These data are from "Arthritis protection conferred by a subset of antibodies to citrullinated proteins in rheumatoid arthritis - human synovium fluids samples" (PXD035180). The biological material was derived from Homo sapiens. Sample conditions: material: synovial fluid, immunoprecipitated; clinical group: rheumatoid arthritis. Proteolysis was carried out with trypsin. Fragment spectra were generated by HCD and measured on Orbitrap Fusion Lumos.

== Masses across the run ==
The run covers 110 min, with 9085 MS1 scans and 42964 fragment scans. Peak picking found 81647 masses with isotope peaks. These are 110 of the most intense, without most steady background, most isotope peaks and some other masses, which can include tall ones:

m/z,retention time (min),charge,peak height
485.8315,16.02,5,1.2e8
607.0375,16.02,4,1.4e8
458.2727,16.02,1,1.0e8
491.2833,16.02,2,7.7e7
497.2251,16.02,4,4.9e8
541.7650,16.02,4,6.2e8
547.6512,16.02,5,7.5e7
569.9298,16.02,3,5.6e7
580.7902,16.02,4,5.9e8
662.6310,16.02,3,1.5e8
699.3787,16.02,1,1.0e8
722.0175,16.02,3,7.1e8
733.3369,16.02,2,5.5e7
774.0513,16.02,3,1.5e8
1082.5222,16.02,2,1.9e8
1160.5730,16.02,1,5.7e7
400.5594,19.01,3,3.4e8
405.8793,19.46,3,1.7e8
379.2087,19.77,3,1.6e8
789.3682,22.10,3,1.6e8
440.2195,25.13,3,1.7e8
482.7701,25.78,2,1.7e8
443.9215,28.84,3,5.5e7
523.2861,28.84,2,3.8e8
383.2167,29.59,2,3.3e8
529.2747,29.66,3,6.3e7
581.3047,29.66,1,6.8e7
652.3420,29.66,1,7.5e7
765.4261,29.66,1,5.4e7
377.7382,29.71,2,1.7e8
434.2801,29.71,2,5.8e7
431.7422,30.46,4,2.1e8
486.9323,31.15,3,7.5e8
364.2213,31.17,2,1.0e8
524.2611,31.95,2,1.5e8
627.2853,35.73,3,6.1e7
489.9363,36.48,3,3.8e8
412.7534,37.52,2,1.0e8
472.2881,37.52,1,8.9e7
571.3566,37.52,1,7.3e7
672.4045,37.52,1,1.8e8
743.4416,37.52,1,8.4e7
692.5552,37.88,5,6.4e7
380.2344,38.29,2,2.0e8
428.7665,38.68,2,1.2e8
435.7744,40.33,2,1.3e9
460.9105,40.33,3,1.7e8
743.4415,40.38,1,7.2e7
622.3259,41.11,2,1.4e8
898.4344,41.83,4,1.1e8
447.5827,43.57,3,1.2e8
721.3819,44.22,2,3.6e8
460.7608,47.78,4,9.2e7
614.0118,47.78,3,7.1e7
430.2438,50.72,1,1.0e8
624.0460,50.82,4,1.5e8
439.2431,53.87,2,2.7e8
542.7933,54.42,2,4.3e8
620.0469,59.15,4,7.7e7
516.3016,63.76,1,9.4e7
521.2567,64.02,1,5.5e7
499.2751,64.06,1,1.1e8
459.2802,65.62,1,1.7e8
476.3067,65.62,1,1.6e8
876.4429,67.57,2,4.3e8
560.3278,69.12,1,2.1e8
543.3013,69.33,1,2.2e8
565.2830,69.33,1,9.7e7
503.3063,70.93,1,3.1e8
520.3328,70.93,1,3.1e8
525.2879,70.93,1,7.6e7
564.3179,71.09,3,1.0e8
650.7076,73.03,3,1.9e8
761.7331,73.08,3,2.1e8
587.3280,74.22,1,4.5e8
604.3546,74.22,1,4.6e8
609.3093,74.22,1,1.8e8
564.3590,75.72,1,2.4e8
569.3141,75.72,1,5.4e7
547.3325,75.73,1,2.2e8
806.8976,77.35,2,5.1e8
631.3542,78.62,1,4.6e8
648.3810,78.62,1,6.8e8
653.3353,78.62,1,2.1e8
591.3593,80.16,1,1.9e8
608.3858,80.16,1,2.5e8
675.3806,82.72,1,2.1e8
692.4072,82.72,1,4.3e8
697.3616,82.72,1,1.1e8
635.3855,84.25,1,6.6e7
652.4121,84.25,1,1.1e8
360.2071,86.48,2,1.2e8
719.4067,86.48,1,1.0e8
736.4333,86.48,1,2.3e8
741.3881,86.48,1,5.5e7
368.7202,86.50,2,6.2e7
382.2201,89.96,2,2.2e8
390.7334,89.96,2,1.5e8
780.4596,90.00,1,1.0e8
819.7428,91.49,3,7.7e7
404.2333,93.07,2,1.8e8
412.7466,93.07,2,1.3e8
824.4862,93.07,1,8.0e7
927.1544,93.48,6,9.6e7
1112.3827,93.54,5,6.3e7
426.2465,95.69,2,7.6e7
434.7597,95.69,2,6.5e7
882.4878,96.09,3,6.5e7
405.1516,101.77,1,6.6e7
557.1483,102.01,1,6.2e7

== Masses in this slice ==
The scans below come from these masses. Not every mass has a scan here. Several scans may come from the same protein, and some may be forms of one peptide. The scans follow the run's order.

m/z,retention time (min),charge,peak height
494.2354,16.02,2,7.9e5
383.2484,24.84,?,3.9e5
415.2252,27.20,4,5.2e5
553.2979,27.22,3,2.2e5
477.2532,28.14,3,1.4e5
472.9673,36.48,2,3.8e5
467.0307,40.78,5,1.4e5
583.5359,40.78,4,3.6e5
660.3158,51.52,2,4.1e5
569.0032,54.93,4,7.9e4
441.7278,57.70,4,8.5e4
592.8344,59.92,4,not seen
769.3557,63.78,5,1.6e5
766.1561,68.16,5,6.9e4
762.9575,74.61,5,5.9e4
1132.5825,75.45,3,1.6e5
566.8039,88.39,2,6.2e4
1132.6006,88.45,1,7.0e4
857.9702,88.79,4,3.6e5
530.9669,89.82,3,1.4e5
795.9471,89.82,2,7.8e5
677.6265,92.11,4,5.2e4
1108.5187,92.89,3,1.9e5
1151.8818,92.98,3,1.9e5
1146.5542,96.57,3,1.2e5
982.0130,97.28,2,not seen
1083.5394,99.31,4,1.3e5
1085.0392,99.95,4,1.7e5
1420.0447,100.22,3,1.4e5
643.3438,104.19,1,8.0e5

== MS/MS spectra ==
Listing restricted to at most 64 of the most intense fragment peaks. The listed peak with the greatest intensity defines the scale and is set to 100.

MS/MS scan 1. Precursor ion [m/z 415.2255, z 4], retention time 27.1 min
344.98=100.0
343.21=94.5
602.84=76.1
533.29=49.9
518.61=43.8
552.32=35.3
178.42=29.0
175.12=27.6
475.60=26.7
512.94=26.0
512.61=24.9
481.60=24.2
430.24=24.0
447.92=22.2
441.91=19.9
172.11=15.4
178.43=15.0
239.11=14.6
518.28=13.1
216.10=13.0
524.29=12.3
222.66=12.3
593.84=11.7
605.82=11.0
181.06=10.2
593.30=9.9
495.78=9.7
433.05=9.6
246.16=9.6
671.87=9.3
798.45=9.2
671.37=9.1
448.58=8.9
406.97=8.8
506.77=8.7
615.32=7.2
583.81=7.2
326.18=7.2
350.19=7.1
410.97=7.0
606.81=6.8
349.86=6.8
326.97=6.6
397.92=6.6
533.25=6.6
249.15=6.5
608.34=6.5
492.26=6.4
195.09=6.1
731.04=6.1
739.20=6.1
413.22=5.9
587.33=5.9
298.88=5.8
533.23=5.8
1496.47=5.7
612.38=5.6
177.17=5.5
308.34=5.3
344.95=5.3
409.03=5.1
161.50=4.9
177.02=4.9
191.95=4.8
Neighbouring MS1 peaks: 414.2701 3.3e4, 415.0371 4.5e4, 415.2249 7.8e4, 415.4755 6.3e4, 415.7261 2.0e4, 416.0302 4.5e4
Top candidate: SQTHTIRIQYSPAR - 0.99
What each peak is: 343.21 y(3) | 602.84 y(10)++ | 533.29 b(9)++ | 552.32 y(9)++ | 175.12 y(1) | 481.60 y(12)+++ | 430.24 y(4) | 447.92 y(11)+++ | 172.11 y(3)++ | 239.11 int. TH | 216.10 b(2) | 524.29 y(13)+++ | 593.84 y(10)-H2O++ | 605.82 b(10)-H2O++ | 593.30 y(5) | 495.78 y(8)++ | 246.16 y(2) | 671.87 y(11)++ M+1 | 671.37 y(11)++ | 326.18 y(3)-NH3 | 410.97 p-NH3++++ | 413.22 y(4)-NH3

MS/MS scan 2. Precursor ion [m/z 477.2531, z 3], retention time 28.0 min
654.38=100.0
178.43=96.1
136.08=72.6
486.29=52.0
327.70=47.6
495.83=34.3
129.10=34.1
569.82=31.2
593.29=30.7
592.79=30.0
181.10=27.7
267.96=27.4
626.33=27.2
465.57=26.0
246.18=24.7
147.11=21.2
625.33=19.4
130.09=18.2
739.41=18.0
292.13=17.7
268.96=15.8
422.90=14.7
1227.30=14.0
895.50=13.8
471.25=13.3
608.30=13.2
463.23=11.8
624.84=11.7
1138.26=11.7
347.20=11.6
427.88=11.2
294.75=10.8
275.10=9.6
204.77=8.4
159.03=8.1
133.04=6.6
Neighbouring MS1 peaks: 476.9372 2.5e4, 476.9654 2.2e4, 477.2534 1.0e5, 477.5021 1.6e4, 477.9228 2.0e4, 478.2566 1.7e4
Top candidate: YQDKGVLHNEVK - 0.99
What each peak is: 136.08 Imm-Y | 129.10 y(1)-H2O | 569.82 y(10)++ | 593.29 b(10)++ M+1 | 592.79 b(10)++ | 626.33 y(5) | 246.18 y(2) | 147.11 y(1) | 625.33 y(11)-NH3++ | 130.09 y(1)-NH3 | 739.41 y(6) | 292.13 b(2) | 422.90 y(11)+++ | 895.50 y(8) | 471.25 b(8)++ | 624.84 y(11)-H2O++ | 275.10 b(2)-NH3

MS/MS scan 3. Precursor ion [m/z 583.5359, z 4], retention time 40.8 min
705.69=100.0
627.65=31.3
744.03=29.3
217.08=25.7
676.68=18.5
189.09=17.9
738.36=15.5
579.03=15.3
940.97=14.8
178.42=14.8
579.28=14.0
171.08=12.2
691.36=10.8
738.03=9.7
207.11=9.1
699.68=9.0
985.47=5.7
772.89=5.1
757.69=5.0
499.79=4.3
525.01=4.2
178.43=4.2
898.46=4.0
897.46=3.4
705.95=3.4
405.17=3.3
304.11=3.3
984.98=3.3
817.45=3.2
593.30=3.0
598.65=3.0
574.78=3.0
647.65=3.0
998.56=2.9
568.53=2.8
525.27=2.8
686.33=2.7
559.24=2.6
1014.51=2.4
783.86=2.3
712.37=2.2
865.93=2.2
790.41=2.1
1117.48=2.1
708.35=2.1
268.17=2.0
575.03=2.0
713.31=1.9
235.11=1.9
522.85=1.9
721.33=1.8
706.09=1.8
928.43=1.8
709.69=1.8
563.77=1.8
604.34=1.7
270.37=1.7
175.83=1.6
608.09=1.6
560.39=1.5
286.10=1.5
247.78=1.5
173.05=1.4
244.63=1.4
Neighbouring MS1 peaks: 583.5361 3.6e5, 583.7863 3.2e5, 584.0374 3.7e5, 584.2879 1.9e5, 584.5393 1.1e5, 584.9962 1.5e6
Top candidate: TDSFSC(+57.02)NVRHEGLKNYYLK - 0.90
What each peak is: 705.69 y(17)+++ | 627.65 y(15)+++ | 744.03 y(18)+++ | 217.08 b(2) | 676.68 y(16)+++ | 189.09 a(2) | 579.03 p-H2O++++ | 940.97 y(15)++ | 579.28 p-NH3++++ | 207.11 int. SF-CO | 499.79 y(8)++ | 897.46 y(14)++ | 304.11 b(3) | 817.45 y(13)++ | 598.65 y(14)+++ | 998.56 y(8) | 1014.51 y(16)++ | 235.11 int. SF | 286.10 b(3)-H2O

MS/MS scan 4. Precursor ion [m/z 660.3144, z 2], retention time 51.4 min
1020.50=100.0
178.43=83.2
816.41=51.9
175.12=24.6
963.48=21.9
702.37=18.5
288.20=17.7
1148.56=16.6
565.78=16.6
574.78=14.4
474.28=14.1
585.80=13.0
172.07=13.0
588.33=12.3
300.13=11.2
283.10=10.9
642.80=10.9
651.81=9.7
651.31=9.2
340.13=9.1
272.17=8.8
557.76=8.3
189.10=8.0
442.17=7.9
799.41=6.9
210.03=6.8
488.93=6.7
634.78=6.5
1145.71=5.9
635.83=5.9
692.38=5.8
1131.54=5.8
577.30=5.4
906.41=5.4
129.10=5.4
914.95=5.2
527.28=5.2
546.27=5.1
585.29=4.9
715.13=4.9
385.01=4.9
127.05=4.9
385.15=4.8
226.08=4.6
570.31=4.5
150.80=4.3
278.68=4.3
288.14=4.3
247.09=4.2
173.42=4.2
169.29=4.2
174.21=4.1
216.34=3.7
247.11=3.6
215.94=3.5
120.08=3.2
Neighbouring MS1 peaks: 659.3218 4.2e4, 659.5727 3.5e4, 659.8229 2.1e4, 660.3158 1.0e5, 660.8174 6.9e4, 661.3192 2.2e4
Top candidate: GNQGFNNNWLR - 0.99
What each peak is: 1020.50 y(8) | 816.41 y(6) | 175.12 y(1) | 963.48 y(7) | 702.37 y(5) | 288.20 y(2) | 1148.56 y(9) | 574.78 y(9)++ | 474.28 y(3) | 172.07 b(2) | 588.33 y(4) | 300.13 b(3) | 283.10 b(3)-NH3 | 651.81 p-NH3++ | 651.31 p-H2O++ | 340.13 b(4)-NH3 | 1131.54 y(9)-NH3 | 120.08 Imm-F

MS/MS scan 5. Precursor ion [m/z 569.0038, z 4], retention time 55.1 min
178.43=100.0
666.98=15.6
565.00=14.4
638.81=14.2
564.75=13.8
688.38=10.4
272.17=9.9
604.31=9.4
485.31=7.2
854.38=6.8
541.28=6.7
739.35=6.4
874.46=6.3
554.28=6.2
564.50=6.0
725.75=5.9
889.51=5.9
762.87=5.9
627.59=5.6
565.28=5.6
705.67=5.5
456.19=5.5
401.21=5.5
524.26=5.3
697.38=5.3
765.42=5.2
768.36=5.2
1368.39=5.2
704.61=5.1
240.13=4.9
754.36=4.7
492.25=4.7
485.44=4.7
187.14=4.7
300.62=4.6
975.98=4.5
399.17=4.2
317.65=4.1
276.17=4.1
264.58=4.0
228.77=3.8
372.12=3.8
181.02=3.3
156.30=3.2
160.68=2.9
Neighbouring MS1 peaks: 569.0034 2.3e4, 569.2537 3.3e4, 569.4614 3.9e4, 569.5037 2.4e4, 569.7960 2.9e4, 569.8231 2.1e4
Top candidate: C(+57.02)NC(+57.02)EGKTFFFKDSQYWR - 0.90
What each peak is: 666.98 y(15)+++ | 565.00 p-NH3++++ M+1 | 638.81 y(9)++ | 564.75 p-NH3++++ | 854.38 y(6) | 739.35 y(5) | 564.50 p-H2O++++ | 762.87 y(11)++ | 565.28 y(8)++ | 524.26 y(3) | 754.36 y(11)-NH3++

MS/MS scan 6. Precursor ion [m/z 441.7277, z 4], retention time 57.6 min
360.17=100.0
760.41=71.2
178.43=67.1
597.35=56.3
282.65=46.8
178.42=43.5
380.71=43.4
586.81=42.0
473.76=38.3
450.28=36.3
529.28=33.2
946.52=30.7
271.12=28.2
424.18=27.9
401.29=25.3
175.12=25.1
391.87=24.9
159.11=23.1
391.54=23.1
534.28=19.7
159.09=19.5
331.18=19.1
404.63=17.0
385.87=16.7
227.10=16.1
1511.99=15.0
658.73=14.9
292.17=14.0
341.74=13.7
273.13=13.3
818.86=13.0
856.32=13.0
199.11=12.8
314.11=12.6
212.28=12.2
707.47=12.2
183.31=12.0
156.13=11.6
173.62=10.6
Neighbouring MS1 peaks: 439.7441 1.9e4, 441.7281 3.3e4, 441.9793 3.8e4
Top candidate: YKNWPESVYFFKR - 0.99
What each peak is: 760.41 y(5) | 597.35 y(4) | 380.71 y(5)++ | 586.81 y(9)++ | 473.76 y(7)++ | 450.28 y(3) | 529.28 y(8)-H2O++ | 946.52 y(7) | 175.12 y(1) | 391.87 y(9)+++ M+1 | 391.54 y(9)+++ | 534.28 y(12)+++ | 159.09 Imm-W | 227.10 int. PE | 292.17 b(2) | 199.11 int. PE-CO

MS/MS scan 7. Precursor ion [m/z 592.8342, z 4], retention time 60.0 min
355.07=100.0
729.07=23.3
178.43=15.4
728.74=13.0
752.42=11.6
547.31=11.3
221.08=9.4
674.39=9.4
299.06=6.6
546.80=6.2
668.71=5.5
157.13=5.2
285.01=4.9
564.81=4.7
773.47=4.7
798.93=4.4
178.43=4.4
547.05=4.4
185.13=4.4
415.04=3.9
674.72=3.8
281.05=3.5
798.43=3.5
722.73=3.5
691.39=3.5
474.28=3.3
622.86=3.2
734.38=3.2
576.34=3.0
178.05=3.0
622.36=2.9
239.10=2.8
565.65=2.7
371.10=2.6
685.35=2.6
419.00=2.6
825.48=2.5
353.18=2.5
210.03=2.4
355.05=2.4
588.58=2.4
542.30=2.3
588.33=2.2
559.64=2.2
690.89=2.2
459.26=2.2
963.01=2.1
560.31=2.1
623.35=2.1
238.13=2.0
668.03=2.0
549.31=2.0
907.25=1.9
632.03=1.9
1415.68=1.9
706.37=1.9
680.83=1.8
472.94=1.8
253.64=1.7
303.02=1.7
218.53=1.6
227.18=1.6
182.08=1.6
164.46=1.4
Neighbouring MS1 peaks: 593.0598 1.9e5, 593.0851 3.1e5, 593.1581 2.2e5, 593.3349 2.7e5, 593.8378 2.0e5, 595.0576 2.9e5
Top candidate: LAYQDKGVLHNEVKVSILWR - 0.90
What each peak is: 729.07 y(18)+++ M+1 | 728.74 y(18)+++ | 752.42 y(19)+++ | 547.31 y(18)++++ M+2 | 674.39 y(5) | 546.80 y(18)++++ | 157.13 a(2) | 773.47 y(6) | 798.93 b(14)++ M+1 | 547.05 y(18)++++ M+1 | 185.13 b(2) | 798.43 b(14)++ | 691.39 y(11)++ M+1 | 474.28 y(3) | 622.86 y(10)++ M+1 | 734.38 b(13)++ | 622.36 y(10)++ | 565.65 b(15)+++ | 825.48 y(14)++ | 588.58 p-NH3++++ | 588.33 p-H2O++++ | 690.89 y(11)++

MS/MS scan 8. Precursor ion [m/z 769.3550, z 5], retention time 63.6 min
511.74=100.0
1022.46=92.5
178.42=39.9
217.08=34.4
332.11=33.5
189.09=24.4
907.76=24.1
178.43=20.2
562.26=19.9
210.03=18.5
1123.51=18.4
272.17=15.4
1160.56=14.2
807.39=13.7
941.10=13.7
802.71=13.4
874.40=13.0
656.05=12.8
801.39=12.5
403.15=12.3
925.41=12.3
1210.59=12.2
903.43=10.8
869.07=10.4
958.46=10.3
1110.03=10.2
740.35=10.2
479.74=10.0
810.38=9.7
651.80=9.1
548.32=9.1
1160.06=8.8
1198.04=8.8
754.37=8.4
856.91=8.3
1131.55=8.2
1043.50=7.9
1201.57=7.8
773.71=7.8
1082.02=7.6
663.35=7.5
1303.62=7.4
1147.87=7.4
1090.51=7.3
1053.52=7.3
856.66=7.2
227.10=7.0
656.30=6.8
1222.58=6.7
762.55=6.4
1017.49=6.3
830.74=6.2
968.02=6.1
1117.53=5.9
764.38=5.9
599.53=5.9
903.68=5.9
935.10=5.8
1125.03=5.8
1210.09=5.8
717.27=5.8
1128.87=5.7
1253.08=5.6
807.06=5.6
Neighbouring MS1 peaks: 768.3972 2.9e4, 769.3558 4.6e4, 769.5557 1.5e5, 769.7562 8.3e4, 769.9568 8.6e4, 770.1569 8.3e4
Top candidate: SEDAGGAEGETPHMLLRPHVFM(+31.99)PEVTPDM(+15.99)DYLPR - 0.20 or SEDAGGAEGETPHM(+31.99)LLRPHVFMPEVTPDM(+15.99)DYLPR - 0.15
What each peak is, taking the likeliest candidate: 511.74 y(8)++ | 1022.46 y(8) | 217.08 b(2) | 332.11 b(3) | 189.09 a(2) | 562.26 y(9)++ | 1123.51 y(9) | 272.17 y(2) | 941.10 b(26)+++ | 874.40 b(24)+++ | 403.15 b(4) | 925.41 y(7) | 958.46 y(8)-CH4SO | 479.74 y(8)-CH4SO++ | 810.38 y(6) | 548.32 y(4) | 1198.04 b(22)++ | 663.35 y(5) | 227.10 int. PE | 1222.58 y(10) | 717.27 b(8)

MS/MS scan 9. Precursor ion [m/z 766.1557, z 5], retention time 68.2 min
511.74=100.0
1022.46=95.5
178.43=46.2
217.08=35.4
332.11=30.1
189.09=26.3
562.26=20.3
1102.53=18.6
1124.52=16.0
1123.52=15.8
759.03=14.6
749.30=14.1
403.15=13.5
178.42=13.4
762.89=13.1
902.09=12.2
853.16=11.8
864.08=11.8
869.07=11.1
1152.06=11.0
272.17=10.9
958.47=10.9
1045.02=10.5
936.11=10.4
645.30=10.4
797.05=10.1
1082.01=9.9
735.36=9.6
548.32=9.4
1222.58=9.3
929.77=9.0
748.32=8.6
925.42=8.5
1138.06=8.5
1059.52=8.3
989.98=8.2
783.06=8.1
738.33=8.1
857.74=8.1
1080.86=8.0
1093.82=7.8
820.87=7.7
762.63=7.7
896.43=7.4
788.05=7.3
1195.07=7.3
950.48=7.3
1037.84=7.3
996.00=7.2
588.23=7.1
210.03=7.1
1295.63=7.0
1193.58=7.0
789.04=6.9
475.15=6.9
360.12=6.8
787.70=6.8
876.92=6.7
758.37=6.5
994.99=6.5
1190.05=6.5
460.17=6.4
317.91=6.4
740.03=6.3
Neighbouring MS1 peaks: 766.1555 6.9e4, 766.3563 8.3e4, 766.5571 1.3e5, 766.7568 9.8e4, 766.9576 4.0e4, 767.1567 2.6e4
Top candidate: SEDAGGAEGETPHM(+15.99)LLRPHVFMPEVTPDM(+15.99)DYLPR - 0.80 or SEDAGGAEGETPHMLLRPHVFM(+15.99)PEVTPDM(+15.99)DYLPR - 0.10
What each peak is, taking the likeliest candidate: 511.74 y(8)++ | 1022.46 y(8) | 217.08 b(2) | 332.11 b(3) | 189.09 a(2) | 562.26 y(9)++ | 1124.52 b(21)++ | 1123.52 y(9) | 403.15 b(4) | 902.09 b(25)+++ | 869.07 b(24)+++ | 272.17 y(2) | 958.47 y(8)-CH4SO | 548.32 y(4) | 1222.58 y(10) | 925.42 y(7) | 1059.52 y(9)-CH4SO | 1093.82 b(30)+++ | 588.23 b(7) | 475.15 int. PDM(+15.99)D | 360.12 int. PDM(+15.99) | 1190.05 b(22)++ | 460.17 b(5)

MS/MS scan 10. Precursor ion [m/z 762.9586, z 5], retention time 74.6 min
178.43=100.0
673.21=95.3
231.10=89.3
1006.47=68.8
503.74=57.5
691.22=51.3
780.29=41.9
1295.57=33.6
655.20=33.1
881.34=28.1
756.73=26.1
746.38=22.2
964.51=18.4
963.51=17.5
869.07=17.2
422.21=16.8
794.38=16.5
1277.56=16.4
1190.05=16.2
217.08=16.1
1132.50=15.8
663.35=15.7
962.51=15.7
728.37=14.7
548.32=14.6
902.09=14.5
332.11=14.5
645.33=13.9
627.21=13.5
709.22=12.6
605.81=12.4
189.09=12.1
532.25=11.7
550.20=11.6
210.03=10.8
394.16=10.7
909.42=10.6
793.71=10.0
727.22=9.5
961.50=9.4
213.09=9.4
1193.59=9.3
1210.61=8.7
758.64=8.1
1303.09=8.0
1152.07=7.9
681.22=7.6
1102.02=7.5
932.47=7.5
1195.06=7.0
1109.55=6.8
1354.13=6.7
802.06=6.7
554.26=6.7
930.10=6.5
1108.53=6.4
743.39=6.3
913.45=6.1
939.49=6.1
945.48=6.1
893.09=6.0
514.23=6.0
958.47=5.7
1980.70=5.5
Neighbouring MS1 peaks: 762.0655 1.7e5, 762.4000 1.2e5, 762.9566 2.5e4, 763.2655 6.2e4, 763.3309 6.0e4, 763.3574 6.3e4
Top candidate: SEDAGGAEGETPHMLLRPHVFM(+15.99)PEVTPDMDYLPR - 0.75 or SEDAGGAEGETPHM(+15.99)LLRPHVFMPEVTPDMDYLPR - 0.10
What each peak is, taking the likeliest candidate: 1006.47 y(8) | 503.74 y(8)++ | 869.07 b(24)+++ | 794.38 y(6) | 1190.05 b(22)++ | 217.08 b(2) | 663.35 y(5) | 548.32 y(4) | 902.09 b(25)+++ | 332.11 b(3) | 189.09 a(2) | 909.42 y(7) | 793.71 b(22)+++ | 1303.09 b(24)++ | 554.26 y(9)++ | 1108.53 y(18)++

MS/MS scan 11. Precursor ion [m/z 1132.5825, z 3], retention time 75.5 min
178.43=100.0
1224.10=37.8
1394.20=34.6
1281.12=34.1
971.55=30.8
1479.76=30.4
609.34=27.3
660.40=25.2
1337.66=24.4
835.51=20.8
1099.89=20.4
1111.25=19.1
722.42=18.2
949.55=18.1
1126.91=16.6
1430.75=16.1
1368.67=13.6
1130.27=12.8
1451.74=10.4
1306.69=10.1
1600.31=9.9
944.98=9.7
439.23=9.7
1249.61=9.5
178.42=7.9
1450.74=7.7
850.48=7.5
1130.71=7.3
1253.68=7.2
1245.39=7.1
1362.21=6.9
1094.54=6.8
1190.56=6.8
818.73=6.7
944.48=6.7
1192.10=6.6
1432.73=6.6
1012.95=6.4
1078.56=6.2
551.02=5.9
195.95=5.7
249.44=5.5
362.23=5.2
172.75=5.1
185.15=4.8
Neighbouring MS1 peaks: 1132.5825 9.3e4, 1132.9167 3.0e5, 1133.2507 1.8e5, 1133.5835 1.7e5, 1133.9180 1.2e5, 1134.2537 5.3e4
Top candidate: VPNQGIIINPM(+15.99)LSDETNIC(+57.02)NGKPVDGLTTLR - 0.90
What each peak is: 1224.10 y(22)++ | 1394.20 y(25)++ | 1281.12 y(23)++ | 971.55 y(9) | 609.34 b(6) | 660.40 y(6) | 1337.66 y(24)++ | 835.51 b(8) | 1111.25 p-CH4SO+++ | 722.42 b(7) | 949.55 b(9) | 1126.91 p-NH3+++ | 1430.75 y(13) | 1368.67 b(25)++ | 1600.31 y(29)++ | 944.98 y(17)++ M+1 | 439.23 b(4) | 1450.74 y(26)++ | 1253.68 y(12)-NH3 | 1362.21 y(25)-CH4SO++ | 944.48 y(17)++ | 1192.10 y(22)-CH4SO++

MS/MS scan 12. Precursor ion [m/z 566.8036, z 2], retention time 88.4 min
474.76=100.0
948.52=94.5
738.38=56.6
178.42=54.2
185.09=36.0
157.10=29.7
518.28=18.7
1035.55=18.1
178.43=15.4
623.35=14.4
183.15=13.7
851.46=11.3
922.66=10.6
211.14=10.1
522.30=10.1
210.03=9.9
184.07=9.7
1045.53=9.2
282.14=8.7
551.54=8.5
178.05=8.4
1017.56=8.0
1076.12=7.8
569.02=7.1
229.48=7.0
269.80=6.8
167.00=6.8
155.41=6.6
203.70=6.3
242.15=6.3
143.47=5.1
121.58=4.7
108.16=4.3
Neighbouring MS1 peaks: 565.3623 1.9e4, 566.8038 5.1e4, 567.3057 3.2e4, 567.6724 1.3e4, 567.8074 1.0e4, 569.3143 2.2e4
Top candidate: PSPIDTVFTR - 0.99
What each peak is: 474.76 y(8)++ | 948.52 y(8) | 738.38 y(6) | 185.09 b(2) | 157.10 a(2) | 518.28 y(9)++ | 1035.55 y(9) | 623.35 y(5) | 183.15 int. PI-CO | 851.46 y(7) | 211.14 int. PI | 522.30 y(4) | 282.14 b(3)

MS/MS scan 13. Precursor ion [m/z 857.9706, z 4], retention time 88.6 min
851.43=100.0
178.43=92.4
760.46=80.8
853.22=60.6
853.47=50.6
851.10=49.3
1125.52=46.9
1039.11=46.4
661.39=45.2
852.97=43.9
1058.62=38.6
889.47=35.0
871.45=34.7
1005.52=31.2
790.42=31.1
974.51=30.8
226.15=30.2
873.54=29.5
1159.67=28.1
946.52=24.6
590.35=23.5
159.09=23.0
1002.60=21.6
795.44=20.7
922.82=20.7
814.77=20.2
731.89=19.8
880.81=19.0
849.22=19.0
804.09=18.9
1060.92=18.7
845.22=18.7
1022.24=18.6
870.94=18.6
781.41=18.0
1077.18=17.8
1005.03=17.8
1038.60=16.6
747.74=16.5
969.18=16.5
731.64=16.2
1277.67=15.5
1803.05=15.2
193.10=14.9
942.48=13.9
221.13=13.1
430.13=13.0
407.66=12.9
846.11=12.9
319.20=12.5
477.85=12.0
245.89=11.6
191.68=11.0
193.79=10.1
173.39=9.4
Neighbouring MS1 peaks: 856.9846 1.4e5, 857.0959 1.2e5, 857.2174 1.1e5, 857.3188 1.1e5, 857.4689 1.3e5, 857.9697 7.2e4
Top candidate: FTNDIKDAGYPKPIFKGFGGLTGQIVAALSTAK at M+3 - 0.90
What each peak is: 760.46 y(8) | 853.22 p-NH3++++ M+1 | 853.47 p-NH3++++ M+2 | 1125.52 b(10) | 1039.11 y(21)++ M+1 | 661.39 y(7) | 852.97 p-NH3++++ | 1058.62 y(11) | 889.47 b(25)+++ | 873.54 y(9) | 1159.67 y(12) | 590.35 y(6) | 1038.60 y(21)++ | 221.13 a(2) | 319.20 y(3)

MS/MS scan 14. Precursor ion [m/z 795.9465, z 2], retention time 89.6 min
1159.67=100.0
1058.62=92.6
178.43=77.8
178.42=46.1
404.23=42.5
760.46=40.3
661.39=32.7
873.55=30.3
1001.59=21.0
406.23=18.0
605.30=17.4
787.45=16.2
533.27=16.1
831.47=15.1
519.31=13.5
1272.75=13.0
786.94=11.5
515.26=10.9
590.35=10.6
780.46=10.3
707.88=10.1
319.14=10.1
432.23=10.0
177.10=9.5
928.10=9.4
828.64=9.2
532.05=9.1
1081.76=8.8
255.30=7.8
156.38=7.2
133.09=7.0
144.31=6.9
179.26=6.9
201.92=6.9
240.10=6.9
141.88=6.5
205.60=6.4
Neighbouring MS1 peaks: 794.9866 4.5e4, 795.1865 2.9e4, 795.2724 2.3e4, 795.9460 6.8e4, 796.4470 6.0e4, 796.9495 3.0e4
Top candidate: GFGGLTGQIVAALSTAK - 0.99
What each peak is: 1159.67 y(12) | 1058.62 y(11) | 404.23 a(5) | 760.46 y(8) | 661.39 y(7) | 873.55 y(9) | 1001.59 y(10) | 406.23 y(4) | 787.45 p-H2O++ M+1 | 533.27 b(6) | 519.31 y(5) | 1272.75 y(13) | 786.94 p-H2O++ | 515.26 b(6)-H2O | 590.35 y(6) | 319.14 b(4) | 432.23 b(5) | 177.10 a(2)

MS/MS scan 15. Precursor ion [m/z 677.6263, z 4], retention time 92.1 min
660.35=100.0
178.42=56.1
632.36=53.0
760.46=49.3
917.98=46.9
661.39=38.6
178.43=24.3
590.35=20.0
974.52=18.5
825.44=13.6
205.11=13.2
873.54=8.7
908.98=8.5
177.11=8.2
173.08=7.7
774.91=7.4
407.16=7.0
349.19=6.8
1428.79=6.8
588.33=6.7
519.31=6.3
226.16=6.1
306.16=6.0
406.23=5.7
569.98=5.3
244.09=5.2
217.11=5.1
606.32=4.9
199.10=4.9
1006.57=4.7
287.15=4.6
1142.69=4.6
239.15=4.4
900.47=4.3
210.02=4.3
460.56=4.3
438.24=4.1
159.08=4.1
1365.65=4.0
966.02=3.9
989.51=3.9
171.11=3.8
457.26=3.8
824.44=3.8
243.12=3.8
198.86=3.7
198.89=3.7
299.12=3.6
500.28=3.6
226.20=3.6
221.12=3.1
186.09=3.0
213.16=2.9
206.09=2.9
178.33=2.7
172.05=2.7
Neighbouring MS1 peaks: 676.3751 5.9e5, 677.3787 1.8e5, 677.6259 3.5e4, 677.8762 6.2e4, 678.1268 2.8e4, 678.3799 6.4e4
Against scan 14, the neutral mass is about 1116.60 Da heavier. Recurring here: scan 14's y(4), y(5), y(6), y(7), y(8) and y(9).
Top candidate: DAGYPKPIFKGFGGLTGQIVAALSTAK - 0.90
What each peak is: 760.46 y(8) | 917.98 b(18)++ | 661.39 y(7) | 590.35 y(6) | 974.52 b(19)++ | 825.44 b(16)++ | 873.54 y(9) | 908.98 b(18)-H2O++ | 774.91 b(15)++ | 407.16 b(4) | 519.31 y(5) | 406.23 y(4) | 244.09 b(3) | 159.08 a(2) | 989.51 b(9)

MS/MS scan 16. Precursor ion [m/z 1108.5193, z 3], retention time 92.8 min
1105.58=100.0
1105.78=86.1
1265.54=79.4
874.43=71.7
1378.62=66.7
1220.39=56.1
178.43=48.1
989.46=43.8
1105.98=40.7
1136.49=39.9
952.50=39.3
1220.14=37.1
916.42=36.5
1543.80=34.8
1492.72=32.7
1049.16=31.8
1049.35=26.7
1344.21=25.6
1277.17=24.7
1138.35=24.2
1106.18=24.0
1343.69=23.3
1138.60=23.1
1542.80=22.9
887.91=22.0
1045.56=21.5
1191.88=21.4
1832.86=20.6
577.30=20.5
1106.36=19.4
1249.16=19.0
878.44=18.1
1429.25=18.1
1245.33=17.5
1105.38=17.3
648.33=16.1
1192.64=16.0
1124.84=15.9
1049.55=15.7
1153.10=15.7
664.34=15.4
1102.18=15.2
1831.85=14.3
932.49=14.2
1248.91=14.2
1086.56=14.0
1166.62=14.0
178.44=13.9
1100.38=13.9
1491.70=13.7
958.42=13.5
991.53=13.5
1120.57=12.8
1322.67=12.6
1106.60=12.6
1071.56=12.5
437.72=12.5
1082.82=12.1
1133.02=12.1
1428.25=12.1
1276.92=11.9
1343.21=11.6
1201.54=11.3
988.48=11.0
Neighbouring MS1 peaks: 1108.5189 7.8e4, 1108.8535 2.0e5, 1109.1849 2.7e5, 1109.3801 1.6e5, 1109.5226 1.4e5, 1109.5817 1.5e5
Top candidate: YSIYIANYAYGNVGPDALIEM(+15.99)DPEASDLSR - 0.90
What each peak is: 1265.54 y(11) | 874.43 y(8) | 1378.62 y(12) | 989.46 y(9) | 1136.49 y(10) | 916.42 y(17)++ | 1492.72 b(13) | 887.91 y(16)++ | 1832.86 b(17) | 577.30 y(5) | 648.33 y(6) | 1831.85 y(17) | 1491.70 y(13) | 437.72 y(8)++ | 1133.02 y(21)++ | 1201.54 y(11)-CH4SO | 988.48 b(8)

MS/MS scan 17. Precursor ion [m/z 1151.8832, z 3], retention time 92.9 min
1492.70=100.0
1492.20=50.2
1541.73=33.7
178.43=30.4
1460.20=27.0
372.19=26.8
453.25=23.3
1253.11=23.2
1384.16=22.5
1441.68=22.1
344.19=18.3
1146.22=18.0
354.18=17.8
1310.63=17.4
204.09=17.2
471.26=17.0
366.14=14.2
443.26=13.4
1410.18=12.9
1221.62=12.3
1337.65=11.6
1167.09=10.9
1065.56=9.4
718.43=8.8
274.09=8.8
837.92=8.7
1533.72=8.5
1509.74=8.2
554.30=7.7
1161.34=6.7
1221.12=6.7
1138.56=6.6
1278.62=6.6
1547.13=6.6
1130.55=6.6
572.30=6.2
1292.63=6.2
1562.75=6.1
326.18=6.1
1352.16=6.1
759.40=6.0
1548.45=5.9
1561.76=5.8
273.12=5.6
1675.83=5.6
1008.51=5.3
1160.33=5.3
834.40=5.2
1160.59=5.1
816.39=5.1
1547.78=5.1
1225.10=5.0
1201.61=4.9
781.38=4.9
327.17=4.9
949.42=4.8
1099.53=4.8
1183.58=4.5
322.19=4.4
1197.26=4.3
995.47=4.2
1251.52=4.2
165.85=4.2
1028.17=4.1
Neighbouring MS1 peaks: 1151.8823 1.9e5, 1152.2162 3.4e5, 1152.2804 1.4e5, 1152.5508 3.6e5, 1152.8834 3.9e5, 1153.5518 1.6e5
Top candidate: GTGGVVTDFDGDGM(+15.99)LDLILSHGESM(+15.99)AQPLSVFR - 0.90
What each peak is: 1492.70 y(27)++ M+1 | 1492.20 y(27)++ | 1541.73 y(28)++ | 1460.20 y(27)-CH4SO++ | 372.19 b(5) | 453.25 b(6)-H2O | 1253.11 y(23)++ | 1384.16 y(25)++ | 1441.68 y(26)++ | 344.19 a(5) | 1146.22 p-NH3+++ | 354.18 b(5)-H2O | 1310.63 y(24)++ | 471.26 b(6) | 443.26 a(6) | 1221.62 y(23)-CH4SO++ M+1 | 1337.65 y(12) | 1167.09 y(21)++ | 718.43 y(6) | 837.92 y(15)++ | 1509.74 y(28)-CH4SO++ | 554.30 b(7)-H2O | 1221.12 y(23)-CH4SO++ | 1278.62 y(24)-CH4SO++ | 1130.55 p-CH4SO+++ | 572.30 b(7) | 1562.75 y(14) M+1 | 1352.16 y(25)-CH4SO++ | 1561.76 y(14) | 273.12 b(4) | 1008.51 y(18)++ | 834.40 b(9) | 816.39 b(9)-H2O | 781.38 y(14)++ | 949.42 b(10) | 322.19 y(2)

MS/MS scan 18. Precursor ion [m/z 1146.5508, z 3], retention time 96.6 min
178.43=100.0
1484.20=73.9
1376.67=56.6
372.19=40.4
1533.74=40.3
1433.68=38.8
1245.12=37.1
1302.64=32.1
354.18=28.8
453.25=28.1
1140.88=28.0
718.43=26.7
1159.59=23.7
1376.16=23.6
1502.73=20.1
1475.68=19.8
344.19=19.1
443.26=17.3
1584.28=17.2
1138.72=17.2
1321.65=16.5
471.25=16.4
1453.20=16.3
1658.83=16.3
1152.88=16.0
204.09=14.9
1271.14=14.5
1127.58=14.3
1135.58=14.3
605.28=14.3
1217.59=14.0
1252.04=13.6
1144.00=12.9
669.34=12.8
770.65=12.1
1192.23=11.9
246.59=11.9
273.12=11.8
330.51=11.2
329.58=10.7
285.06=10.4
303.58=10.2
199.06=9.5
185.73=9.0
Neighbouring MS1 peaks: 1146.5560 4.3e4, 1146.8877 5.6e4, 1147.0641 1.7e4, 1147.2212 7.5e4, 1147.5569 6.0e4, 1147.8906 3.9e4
Against scan 17, the neutral mass is about 16.00 Da lighter. Shared peaks include that scan's b(4), b(5), b(6) and y(6). Moved by the same mass, divided by the ion's charge: that scan's y(12) to 1321.65, y(23)++ to 1245.12, y(24)++ to 1302.64, y(25)++ to 1376.16, y(26)++ to 1433.68.
Top candidate: GTGGVVTDFDGDGM(+15.99)LDLILSHGESMAQPLSVFR - 0.90
What each peak is: 1484.20 y(27)++ | 1376.67 y(25)++ M+1 | 372.19 b(5) | 1533.74 y(28)++ | 1433.68 y(26)++ | 1245.12 y(23)++ | 1302.64 y(24)++ | 354.18 b(5)-H2O | 453.25 b(6)-H2O | 1140.88 p-NH3+++ | 718.43 y(6) | 1376.16 y(25)++ | 1475.68 y(27)-NH3++ | 344.19 a(5) | 443.26 a(6) | 1321.65 y(12) | 471.25 b(6) | 1658.83 y(15) | 1135.58 y(10) | 1252.04 b(25)-H2O++ | 273.12 b(4)

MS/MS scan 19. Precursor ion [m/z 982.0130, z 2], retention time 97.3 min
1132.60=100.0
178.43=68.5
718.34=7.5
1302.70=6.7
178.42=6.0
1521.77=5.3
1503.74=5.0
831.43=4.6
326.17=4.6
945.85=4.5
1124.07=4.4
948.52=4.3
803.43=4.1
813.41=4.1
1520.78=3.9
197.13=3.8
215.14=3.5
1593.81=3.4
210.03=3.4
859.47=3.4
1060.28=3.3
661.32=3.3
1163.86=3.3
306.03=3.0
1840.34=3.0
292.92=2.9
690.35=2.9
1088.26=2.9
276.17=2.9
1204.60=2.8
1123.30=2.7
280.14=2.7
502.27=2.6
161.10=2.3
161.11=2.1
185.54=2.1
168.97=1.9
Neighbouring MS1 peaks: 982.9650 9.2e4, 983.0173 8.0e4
Top candidate: ITEVW(+31.99)GIPSPIDTVFTR - 0.40
What each peak is: 1132.60 y(10) | 718.34 b(6) | 1302.70 y(12) | 1521.77 y(13) M+1 | 1503.74 y(13)-NH3 | 831.43 b(7) | 326.17 b(3)-H2O | 948.52 y(8) | 803.43 a(7) | 813.41 b(7)-H2O | 1520.78 y(13) | 197.13 b(2)-H2O | 215.14 b(2) | 661.32 b(5) | 690.35 a(6) | 276.17 y(2)

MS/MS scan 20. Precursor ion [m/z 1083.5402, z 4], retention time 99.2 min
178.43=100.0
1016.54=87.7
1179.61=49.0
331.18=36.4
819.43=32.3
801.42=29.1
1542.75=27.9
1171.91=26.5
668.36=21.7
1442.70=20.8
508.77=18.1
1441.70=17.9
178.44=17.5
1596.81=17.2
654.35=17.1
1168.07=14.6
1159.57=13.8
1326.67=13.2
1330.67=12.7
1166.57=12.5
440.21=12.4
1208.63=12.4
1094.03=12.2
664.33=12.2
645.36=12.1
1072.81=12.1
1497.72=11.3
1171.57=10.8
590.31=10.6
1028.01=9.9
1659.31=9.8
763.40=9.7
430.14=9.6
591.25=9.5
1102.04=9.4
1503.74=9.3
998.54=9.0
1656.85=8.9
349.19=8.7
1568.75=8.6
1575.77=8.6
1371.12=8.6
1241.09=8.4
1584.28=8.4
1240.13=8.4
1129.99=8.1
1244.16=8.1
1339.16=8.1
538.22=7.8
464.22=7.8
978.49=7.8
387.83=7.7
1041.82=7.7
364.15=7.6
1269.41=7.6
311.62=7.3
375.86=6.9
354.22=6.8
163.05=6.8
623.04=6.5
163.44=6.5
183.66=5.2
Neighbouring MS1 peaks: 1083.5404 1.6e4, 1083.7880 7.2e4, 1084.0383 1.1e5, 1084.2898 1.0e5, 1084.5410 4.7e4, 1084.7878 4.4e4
Top candidate: SSPSVTLFPPSSEELETNKATLVC(+57.02)TITDFYPGVVTVDW(+15.99)K - 0.40
What each peak is: 1016.54 y(9) | 1179.61 y(10) | 331.18 y(2)-H2O | 819.43 b(8) | 801.42 b(8)-H2O | 1542.75 y(13) | 1171.91 y(31)+++ M+1 | 1442.70 y(12) M+1 | 508.77 y(9)++ | 1441.70 y(12) | 654.35 b(7)-H2O | 1326.67 y(11) | 440.21 b(5)-H2O | 664.33 y(5) | 645.36 int. PSVTLF | 1171.57 y(31)+++ | 590.31 y(10)++ | 763.40 y(6) | 1102.04 b(21)++ | 998.54 y(9)-H2O | 349.19 y(2) | 464.22 y(3) | 364.15 int. TDF

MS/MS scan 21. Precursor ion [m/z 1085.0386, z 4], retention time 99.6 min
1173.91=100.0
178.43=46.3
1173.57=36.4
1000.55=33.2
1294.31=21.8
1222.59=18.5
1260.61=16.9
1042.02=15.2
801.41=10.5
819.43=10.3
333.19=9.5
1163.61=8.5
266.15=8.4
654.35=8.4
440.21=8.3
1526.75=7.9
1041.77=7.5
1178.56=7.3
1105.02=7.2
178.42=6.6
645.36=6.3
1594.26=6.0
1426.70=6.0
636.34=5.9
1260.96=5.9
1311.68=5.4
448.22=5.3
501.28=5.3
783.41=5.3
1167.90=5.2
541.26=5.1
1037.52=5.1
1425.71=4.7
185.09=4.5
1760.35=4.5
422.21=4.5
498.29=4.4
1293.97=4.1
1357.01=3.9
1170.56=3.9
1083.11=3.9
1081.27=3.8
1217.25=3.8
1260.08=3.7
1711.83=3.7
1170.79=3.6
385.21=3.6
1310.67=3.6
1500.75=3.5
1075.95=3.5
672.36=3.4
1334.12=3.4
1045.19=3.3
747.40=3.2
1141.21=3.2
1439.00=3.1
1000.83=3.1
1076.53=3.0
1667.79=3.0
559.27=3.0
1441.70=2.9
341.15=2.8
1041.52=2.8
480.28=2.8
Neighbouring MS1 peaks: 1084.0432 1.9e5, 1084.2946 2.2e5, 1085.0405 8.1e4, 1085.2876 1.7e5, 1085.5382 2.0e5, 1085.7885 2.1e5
Top candidate: SSPSVTLFPPSSEELETNKATLVC(+57.02)TITDFYPGVVTVDWK with a sodium ion in place of a proton (+21.982 Da); the site is not settled - 0.40
What each peak is: 1173.91 y(31)+++ M+1 | 1173.57 y(31)+++ | 1000.55 y(9) | 1222.59 y(32)+++ | 1042.02 y(37)++++ M+2 | 801.41 b(8)-H2O | 819.43 b(8) | 333.19 y(2) | 1163.61 y(10) | 654.35 b(7)-H2O | 440.21 b(5)-H2O | 1526.75 y(13) | 1041.77 y(37)++++ M+1 | 645.36 int. PSVTLF | 1426.70 y(12) M+1 | 1311.68 y(11) M+1 | 448.22 y(3) | 541.26 b(6)-H2O | 1425.71 y(12) | 498.29 int. PSVTL | 1293.97 y(34)+++ | 385.21 int. PSVT | 1310.67 y(11) | 672.36 b(7) | 747.40 y(6) | 1141.21 y(30)+++ | 559.27 b(6) | 341.15 b(4)-H2O | 1041.52 y(37)++++

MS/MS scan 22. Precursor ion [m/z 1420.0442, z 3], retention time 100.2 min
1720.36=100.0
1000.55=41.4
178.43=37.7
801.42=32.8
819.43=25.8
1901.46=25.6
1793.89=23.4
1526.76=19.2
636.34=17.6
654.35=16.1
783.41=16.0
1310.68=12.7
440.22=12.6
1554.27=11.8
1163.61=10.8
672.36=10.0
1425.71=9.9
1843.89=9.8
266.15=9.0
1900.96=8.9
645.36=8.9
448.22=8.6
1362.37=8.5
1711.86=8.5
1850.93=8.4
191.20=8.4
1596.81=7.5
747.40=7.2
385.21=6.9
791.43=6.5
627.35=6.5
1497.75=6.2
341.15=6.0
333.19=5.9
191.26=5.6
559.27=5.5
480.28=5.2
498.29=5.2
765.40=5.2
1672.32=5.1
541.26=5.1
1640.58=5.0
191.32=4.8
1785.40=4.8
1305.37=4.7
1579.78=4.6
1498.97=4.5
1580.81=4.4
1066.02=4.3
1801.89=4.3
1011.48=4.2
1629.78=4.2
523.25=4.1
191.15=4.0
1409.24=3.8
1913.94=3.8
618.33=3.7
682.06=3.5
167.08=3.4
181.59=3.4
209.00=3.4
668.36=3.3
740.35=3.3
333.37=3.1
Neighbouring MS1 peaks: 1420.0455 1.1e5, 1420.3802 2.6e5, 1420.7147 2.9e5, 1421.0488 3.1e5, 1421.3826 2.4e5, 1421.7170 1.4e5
Top candidate: SSPSVTLFPPSSEELETNKATLVCTITDFYPGVVTVDWK - 0.90
What each peak is: 1720.36 y(31)++ | 1000.55 y(9) | 801.42 b(8)-H2O | 819.43 b(8) | 1901.46 y(34)++ M+1 | 1793.89 y(32)++ | 1526.76 y(13) | 654.35 b(7)-H2O | 1310.68 y(11) | 440.22 b(5)-H2O | 1163.61 y(10) | 672.36 b(7) | 1425.71 y(12) | 1843.89 y(16) | 1900.96 y(34)++ | 645.36 int. PSVTLF | 448.22 y(3) | 1711.86 y(31)-NH3++ | 747.40 y(6) | 385.21 int. PSVT | 791.43 a(8) | 341.15 b(4)-H2O | 333.19 y(2) | 559.27 b(6) | 498.29 int. PSVTL | 541.26 b(6)-H2O | 1579.78 y(28)++ | 1629.78 b(30)++

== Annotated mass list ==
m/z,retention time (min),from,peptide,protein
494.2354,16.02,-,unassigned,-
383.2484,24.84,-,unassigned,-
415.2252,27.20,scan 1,SQTHTIRIQYSPAR,PRG4
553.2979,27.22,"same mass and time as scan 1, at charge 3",SQTHTIRIQYSPAR,PRG4
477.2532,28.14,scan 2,YQDKGVLHNEVK,PRG4
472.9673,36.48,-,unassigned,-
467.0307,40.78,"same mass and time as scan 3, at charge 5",TDSFSC(+57.02)NVRHEGLKNYYLK,-
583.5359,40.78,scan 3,TDSFSC(+57.02)NVRHEGLKNYYLK,-
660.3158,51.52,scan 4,GNQGFNNNWLR,CRTAC1
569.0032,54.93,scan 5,C(+57.02)NC(+57.02)EGKTFFFKDSQYWR,PRG4
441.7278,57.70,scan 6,YKNWPESVYFFKR,PRG4
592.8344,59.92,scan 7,LAYQDKGVLHNEVKVSILWR,PRG4
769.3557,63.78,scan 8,SEDAGGAEGETPHMLLRPHVFM(+31.99)PEVTPDM(+15.99)DYLPR (only a guess),"PRG4, if the peptide is right"
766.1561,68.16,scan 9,SEDAGGAEGETPHM(+15.99)LLRPHVFMPEVTPDM(+15.99)DYLPR (site uncertain),PRG4
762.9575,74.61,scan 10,SEDAGGAEGETPHMLLRPHVFM(+15.99)PEVTPDMDYLPR (site uncertain),PRG4
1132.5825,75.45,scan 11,VPNQGIIINPM(+15.99)LSDETNIC(+57.02)NGKPVDGLTTLR,PRG4
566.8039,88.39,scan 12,PSPIDTVFTR,PRG4
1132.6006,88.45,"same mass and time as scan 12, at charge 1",PSPIDTVFTR,PRG4
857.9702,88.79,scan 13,FTNDIKDAGYPKPIFKGFGGLTGQIVAALSTAK at M+3,PRG4
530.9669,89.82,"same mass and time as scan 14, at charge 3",GFGGLTGQIVAALSTAK,PRG4
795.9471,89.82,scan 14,GFGGLTGQIVAALSTAK,PRG4
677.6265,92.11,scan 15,DAGYPKPIFKGFGGLTGQIVAALSTAK,PRG4
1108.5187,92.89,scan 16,YSIYIANYAYGNVGPDALIEM(+15.99)DPEASDLSR,CRTAC1
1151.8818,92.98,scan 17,GTGGVVTDFDGDGM(+15.99)LDLILSHGESM(+15.99)AQPLSVFR,CRTAC1
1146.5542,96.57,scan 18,GTGGVVTDFDGDGM(+15.99)LDLILSHGESMAQPLSVFR,CRTAC1
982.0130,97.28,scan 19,ITEVW(+31.99)GIPSPIDTVFTR (only a guess),"PRG4, if the peptide is right"
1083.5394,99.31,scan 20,SSPSVTLFPPSSEELETNKATLVC(+57.02)TITDFYPGVVTVDW(+15.99)K (only a guess),-
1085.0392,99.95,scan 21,SSPSVTLFPPSSEELETNKATLVC(+57.02)TITDFYPGVVTVDWK with a sodium ion in place of a proton (+21.982 Da); the site is not settled (only a guess),-
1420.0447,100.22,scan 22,SSPSVTLFPPSSEELETNKATLVCTITDFYPGVVTVDWK,-
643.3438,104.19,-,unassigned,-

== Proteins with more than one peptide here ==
- Scans 1, 2, 5, 6, 7, 9, 10, 11, 12, 13, 14 and 15: 11 peptides of Proteoglycan 4 (PRG4, Q92954). These scans cover residues 1094-1158, 1192-1264 and 1311-1344 of its 1404 residues. Scans 8 and 19 may belong here too.
- Scans 4, 16, 17 and 18: 3 peptides of Cartilage acidic protein 1 (CRTAC1, Q9NQ79). These scans cover residues 191-220 and 404-447 of its 661 residues.